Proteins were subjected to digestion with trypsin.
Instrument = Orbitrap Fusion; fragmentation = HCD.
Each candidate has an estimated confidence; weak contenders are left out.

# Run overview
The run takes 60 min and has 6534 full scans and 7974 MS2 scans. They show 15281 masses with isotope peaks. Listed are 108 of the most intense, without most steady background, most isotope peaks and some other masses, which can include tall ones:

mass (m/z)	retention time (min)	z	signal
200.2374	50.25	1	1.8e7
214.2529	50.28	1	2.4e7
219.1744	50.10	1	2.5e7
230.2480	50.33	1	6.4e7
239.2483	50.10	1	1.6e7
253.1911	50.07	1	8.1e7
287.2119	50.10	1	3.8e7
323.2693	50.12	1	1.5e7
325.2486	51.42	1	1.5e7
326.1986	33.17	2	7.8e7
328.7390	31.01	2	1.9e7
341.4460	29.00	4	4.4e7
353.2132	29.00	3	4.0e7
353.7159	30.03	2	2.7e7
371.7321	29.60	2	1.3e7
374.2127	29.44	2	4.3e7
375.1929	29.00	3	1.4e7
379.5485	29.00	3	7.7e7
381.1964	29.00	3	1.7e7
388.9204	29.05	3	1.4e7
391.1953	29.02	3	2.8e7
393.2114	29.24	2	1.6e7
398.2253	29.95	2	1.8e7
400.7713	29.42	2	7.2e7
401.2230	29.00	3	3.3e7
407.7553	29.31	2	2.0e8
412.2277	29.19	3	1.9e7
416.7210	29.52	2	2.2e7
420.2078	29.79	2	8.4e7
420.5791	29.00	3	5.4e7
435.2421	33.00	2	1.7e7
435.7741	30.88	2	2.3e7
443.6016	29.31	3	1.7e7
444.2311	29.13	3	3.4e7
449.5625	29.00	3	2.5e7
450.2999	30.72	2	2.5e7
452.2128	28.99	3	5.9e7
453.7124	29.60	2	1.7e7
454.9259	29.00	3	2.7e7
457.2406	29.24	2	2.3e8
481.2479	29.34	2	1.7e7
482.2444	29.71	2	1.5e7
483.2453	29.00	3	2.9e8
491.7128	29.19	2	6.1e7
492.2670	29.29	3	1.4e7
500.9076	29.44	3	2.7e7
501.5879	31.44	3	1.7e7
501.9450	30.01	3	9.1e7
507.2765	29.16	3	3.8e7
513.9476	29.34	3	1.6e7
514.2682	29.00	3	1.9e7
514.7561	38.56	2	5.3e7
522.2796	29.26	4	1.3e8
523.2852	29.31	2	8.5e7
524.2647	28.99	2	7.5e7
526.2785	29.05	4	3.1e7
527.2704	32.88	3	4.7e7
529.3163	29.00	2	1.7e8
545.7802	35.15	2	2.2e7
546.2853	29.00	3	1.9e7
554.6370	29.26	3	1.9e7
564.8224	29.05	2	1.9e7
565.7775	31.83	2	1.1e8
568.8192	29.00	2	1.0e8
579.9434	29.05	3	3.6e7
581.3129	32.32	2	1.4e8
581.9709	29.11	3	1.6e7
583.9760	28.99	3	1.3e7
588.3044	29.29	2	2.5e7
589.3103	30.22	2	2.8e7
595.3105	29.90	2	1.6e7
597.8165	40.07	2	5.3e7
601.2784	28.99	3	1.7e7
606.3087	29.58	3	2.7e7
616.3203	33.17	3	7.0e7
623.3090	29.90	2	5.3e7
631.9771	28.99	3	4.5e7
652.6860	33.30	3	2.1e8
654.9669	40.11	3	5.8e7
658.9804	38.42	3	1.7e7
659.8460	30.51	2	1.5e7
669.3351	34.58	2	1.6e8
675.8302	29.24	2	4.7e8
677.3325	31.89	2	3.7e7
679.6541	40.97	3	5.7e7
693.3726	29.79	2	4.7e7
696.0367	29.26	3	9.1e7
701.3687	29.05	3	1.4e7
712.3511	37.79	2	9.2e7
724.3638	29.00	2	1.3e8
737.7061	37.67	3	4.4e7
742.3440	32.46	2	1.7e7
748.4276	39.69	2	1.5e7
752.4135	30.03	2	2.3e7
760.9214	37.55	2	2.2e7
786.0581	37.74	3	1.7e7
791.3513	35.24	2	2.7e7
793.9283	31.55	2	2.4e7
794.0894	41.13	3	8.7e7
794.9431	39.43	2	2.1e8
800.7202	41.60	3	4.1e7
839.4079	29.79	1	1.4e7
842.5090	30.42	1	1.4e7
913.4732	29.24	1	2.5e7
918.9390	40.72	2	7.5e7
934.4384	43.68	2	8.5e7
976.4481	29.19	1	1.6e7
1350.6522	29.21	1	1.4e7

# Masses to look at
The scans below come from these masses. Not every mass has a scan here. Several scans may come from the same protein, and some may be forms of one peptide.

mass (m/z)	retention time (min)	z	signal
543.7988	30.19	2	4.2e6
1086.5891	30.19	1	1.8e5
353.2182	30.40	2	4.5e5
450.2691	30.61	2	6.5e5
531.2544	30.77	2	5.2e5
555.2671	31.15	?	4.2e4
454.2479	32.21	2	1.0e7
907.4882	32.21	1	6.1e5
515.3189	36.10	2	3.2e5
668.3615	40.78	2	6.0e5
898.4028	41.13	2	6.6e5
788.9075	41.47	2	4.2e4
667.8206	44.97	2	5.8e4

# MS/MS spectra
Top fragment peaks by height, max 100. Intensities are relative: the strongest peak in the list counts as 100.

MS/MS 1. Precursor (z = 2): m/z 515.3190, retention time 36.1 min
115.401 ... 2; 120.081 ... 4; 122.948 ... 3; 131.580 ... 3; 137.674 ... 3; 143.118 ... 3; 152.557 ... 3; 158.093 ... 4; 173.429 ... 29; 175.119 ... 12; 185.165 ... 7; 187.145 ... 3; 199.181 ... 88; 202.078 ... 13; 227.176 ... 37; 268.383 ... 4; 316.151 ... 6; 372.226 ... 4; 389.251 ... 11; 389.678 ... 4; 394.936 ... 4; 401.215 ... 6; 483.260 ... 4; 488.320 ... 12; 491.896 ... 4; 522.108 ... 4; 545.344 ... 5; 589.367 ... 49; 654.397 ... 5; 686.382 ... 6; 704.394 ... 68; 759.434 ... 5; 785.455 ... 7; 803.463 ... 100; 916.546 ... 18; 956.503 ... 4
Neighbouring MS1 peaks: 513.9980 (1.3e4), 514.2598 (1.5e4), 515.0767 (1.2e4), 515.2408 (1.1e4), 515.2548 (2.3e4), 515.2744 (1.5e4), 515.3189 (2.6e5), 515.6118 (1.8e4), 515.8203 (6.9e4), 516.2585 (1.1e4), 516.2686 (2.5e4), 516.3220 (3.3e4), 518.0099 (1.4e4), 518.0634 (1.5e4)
Annotation: 199.181: a2, 227.176: b2, 316.151: internal VDT, 488.320: y4, 589.367: y5, 686.382: y6-H2O, 704.394: y6, 785.455: y7-H2O, 803.463: y7, 916.546: y8
ID: LLVDTKVNK
Est. probability: 0.85
Competing matches: LLVDTVKNK 0.10
The order of two neighbouring residues is in doubt.

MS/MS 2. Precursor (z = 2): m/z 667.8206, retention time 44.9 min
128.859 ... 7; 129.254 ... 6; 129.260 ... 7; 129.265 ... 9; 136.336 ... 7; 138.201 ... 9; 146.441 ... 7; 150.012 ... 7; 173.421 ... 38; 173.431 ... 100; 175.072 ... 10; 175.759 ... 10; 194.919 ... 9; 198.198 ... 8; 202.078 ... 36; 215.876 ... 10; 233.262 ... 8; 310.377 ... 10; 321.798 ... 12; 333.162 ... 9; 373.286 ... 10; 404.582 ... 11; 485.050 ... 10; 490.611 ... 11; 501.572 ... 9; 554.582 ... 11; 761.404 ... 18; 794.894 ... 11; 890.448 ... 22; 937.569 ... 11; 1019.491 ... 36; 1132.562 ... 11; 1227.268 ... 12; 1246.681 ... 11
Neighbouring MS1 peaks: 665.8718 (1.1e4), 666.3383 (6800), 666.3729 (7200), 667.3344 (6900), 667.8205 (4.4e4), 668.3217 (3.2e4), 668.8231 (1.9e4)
Annotation: 175.072: a2, 761.404: y6, 890.448: y7, 1132.562: y9
ID: SDNKEEPFNVR
Est. probability: 0.70

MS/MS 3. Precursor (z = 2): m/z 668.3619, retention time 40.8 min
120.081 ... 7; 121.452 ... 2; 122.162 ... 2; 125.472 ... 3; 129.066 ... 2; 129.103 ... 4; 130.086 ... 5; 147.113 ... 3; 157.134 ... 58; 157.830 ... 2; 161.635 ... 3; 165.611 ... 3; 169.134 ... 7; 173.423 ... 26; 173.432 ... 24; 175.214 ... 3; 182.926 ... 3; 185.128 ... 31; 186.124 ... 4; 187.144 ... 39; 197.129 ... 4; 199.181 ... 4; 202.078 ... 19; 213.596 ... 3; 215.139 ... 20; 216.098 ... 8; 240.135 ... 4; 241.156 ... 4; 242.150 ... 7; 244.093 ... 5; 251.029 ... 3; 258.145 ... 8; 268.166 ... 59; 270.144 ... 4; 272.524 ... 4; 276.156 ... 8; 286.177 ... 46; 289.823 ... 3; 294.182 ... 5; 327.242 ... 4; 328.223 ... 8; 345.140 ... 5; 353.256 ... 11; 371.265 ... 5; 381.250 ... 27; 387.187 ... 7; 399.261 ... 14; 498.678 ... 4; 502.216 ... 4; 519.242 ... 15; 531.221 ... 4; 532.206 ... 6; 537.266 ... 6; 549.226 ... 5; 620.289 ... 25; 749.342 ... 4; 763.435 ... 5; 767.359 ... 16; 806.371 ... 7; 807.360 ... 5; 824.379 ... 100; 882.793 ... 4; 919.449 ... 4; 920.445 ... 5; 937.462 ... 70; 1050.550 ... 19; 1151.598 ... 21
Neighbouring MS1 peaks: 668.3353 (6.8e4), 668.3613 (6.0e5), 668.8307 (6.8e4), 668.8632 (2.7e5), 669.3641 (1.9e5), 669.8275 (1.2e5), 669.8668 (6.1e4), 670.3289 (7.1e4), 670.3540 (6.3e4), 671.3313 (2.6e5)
Annotation: 120.081: F immonium, 129.103: y1-H2O, 130.086: y1-NH3, 147.113: y1, 157.134: a2, 185.128: b2, 187.144: internal LT-CO, 197.129: internal LT-H2O, 215.139: internal LT, 216.098: internal EN-CO, 244.093: internal EN, 268.166: b3-H2O, 286.177: b3, 294.182: y2, 328.223: internal LTL, 371.265: a4, 381.250: b4-H2O, 399.261: b4, 537.266: y4, 919.449: y8-H2O, 920.445: y8-NH3, 937.462: y8, 1050.550: y9, 1151.598: y10
ID: ALTLDTALENFK
Est. probability: 0.70

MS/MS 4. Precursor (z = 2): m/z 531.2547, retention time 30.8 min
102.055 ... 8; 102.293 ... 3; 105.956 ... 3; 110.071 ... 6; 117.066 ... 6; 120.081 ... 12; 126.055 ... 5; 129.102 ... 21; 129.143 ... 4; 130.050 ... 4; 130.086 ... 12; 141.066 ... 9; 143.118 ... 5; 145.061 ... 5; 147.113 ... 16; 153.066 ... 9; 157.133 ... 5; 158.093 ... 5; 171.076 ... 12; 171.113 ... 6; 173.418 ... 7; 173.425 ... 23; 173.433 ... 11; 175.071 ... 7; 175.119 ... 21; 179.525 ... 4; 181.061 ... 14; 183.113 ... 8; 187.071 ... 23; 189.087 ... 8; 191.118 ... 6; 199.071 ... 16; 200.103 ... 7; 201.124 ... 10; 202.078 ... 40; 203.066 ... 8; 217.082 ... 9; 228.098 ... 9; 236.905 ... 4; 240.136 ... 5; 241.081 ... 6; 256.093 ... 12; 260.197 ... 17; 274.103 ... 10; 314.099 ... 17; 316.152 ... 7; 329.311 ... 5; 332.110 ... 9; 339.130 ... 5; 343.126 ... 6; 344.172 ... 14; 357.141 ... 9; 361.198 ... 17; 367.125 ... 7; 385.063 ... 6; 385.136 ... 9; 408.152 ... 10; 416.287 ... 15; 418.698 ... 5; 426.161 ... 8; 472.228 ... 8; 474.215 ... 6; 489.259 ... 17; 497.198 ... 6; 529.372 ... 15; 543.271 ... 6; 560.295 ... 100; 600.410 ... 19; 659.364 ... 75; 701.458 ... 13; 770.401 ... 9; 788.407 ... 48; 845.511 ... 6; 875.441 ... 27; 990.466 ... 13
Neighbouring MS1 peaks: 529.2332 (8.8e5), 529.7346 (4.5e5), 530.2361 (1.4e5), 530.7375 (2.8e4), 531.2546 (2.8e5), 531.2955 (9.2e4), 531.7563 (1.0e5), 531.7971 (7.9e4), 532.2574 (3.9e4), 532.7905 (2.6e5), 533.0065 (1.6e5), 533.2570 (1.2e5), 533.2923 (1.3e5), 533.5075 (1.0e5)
Annotation: 102.055: a1, 158.093: y1-NH3, 175.119: y1, 187.071: b2, 256.093: b3-H2O, 274.103: b3, 316.152: internal SLD, 344.172: y2-NH3, 361.198: y2, 543.271: y4-NH3, 560.295: y4, 770.401: y6-H2O, 788.407: y6, 875.441: y7
ID: EGSLDQAWR
Est. probability: 0.95

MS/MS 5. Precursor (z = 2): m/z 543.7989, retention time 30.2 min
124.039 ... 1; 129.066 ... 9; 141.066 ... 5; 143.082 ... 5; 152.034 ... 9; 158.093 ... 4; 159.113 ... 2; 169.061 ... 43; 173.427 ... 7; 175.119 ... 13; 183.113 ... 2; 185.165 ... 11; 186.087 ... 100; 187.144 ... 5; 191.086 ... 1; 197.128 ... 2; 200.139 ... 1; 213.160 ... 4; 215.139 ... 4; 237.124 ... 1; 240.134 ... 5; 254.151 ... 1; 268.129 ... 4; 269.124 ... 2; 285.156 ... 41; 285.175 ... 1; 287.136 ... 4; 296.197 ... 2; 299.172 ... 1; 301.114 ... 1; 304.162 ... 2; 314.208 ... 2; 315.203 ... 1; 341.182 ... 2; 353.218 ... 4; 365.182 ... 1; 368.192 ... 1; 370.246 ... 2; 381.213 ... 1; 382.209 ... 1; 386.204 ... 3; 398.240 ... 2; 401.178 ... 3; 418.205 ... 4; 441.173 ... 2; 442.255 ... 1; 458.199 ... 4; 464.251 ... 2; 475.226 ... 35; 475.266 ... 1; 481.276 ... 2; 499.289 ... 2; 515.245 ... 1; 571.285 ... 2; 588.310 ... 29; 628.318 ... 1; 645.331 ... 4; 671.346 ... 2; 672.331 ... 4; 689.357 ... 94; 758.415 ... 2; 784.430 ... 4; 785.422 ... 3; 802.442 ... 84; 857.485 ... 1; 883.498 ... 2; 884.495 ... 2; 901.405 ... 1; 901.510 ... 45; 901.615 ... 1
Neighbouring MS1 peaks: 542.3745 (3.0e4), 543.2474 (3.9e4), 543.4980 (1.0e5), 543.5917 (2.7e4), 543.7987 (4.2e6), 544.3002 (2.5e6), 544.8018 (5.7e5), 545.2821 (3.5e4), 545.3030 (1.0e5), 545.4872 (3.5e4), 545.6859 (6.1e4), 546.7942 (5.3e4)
Annotation: 129.066: b2, 158.093: a3, 175.119: y1, 185.165: internal VI-CO, 186.087: b3, 213.160: internal VI, 285.156: b4, 370.246: a5, 386.204: internal IGSQ, 398.240: b5, 442.255: y8-H2O++, 671.346: y6-H2O, 672.331: y6-NH3, 689.357: y6, 784.430: y7-H2O, 785.422: y7-NH3, 802.442: y7, 883.498: y8-H2O, 901.510: y8
ID: AGGVIGSQELR
Est. probability: 0.95

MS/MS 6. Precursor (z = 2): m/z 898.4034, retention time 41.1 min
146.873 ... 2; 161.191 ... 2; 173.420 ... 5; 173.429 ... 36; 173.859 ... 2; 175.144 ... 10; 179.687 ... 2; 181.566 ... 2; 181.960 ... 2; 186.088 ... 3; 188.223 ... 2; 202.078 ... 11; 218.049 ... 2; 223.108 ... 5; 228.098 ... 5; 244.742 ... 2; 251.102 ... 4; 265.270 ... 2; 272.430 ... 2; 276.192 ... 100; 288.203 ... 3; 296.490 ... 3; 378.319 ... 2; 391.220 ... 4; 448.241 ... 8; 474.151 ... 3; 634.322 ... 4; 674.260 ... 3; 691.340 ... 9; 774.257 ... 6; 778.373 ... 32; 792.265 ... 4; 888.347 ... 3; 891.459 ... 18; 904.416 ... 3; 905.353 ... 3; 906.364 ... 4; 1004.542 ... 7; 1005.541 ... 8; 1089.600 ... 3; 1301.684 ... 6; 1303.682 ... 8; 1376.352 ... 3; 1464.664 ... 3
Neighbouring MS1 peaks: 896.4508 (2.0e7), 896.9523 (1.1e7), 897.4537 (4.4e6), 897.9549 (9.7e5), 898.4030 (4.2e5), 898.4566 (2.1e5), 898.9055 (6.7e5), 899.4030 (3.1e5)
Annotation: 288.203: y2, 778.373: y6, 891.459: y7, 905.353: b8
ID: DATGWDQMLDM[+15.9949]VELR
Est. probability: 0.60

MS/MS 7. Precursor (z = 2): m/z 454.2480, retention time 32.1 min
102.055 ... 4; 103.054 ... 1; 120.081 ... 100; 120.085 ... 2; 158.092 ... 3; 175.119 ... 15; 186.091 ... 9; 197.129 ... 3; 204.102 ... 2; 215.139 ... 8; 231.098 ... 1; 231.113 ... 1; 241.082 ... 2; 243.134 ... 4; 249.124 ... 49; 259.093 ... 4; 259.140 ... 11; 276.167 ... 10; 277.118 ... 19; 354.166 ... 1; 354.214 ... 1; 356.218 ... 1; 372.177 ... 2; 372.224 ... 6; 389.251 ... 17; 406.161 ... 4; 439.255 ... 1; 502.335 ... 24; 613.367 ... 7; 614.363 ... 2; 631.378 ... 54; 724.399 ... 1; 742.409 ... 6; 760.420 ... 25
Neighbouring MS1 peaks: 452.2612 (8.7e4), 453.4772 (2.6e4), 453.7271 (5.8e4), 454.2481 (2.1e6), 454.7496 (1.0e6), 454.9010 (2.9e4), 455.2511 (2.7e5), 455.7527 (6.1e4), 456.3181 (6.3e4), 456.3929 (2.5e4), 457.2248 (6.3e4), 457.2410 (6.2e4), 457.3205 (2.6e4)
Annotation: 102.055: E immonium, 120.081: F immonium, 158.092: y1-NH3, 175.119: y1, 197.129: internal LT-H2O, 215.139: internal LT, 231.098: internal EE-CO, 241.082: internal EE-H2O, 243.134: internal EI, 249.124: a2, 259.093: internal EE, 259.140: y2-NH3, 276.167: y2, 277.118: b2, 354.166: internal EEI-H2O, 356.218: internal EIL, 372.177: internal EEI, 372.224: y3-NH3, 389.251: y3, 406.161: b3, 502.335: y4, 613.367: y5-H2O, 631.378: y5, 742.409: y6-H2O, 760.420: y6
ID: FEEILTR
Est. probability: 0.99
From: creatine kinase (ckm2, B5DGP0, Salmo salar)

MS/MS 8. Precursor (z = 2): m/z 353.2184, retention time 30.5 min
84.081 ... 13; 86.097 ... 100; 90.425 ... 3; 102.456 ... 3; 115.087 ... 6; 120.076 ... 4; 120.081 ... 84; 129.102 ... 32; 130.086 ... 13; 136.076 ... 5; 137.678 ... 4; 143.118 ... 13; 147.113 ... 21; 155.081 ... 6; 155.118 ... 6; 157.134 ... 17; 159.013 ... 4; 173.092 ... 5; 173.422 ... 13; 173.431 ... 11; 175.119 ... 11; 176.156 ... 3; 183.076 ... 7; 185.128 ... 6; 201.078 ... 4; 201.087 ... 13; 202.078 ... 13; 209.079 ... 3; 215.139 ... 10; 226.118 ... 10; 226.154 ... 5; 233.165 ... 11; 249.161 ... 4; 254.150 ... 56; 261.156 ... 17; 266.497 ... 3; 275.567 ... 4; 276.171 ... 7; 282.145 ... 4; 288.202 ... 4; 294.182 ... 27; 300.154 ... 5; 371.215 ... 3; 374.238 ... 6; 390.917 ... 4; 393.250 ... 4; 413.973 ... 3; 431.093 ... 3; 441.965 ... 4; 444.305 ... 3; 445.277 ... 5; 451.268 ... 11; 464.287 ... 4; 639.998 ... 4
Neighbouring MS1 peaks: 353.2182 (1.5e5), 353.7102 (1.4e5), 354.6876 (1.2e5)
Annotation: 84.081: K-NH3 immonium, 86.097: L/I immonium, 120.081: F immonium, 129.102: y1-H2O, 130.086: y1-NH3, 147.113: y1, 233.165: a2, 261.156: b2, 374.238: y4, 445.277: b4
ID: FLALGGK
Est. probability: 0.40

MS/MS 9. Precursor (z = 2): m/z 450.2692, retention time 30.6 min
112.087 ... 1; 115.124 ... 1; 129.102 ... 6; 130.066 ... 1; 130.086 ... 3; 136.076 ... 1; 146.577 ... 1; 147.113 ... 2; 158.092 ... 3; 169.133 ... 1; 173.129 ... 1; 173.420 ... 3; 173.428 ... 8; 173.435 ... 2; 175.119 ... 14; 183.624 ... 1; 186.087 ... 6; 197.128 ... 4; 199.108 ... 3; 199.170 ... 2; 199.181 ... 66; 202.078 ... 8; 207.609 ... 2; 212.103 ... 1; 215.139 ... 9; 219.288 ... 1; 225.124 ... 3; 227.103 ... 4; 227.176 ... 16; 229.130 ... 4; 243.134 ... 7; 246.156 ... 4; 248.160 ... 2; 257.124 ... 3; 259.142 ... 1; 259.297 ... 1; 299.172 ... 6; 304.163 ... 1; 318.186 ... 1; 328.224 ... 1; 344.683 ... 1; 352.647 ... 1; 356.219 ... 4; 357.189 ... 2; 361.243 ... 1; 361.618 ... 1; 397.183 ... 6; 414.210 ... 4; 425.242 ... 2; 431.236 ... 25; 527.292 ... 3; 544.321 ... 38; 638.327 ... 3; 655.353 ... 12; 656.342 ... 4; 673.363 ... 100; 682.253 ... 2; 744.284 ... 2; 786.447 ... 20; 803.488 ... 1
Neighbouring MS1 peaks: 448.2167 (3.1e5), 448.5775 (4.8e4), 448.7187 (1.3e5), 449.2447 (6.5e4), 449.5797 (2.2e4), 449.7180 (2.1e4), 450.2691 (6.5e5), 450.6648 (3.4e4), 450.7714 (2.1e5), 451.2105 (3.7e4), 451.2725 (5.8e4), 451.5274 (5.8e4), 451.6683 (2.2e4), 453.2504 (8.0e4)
Annotation: 112.087: R-NH3 immonium, 158.092: y1-NH3, 175.119: y1, 199.181: a2, 215.139: internal LE-CO, 225.124: internal LE-H2O, 227.176: b2, 229.130: internal QQ-CO, 243.134: internal LE, 257.124: internal QQ, 328.224: a3, 356.219: b3, 414.210: y3-NH3, 431.236: y3, 527.292: y4-NH3, 544.321: y4, 655.353: y5-H2O, 656.342: y5-NH3, 673.363: y5, 786.447: y6
ID: LLELQQR
Est. probability: 0.30
Competing matches: ILEIQQR 0.30; LLEIQQR 0.30
The sequence fits with Ile and with Leu.

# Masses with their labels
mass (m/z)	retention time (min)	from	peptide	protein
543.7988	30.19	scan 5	AGGVIGSQELR	-
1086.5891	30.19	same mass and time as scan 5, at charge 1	AGGVIGSQELR	-
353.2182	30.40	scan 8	FLALGGK (only a guess)	-
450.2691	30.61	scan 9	LLELQQR (I or L uncertain)	-
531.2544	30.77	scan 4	EGSLDQAWR	-
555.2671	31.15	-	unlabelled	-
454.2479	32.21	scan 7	FEEILTR	ckm2
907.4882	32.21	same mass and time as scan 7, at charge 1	FEEILTR	ckm2
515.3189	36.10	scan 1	LLVDTKVNK	-
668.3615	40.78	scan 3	ALTLDTALENFK (uncertain)	-
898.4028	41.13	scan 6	DATGWDQMLDM[+15.9949]VELR (uncertain)	-
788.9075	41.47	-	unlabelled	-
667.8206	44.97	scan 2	SDNKEEPFNVR (uncertain)	-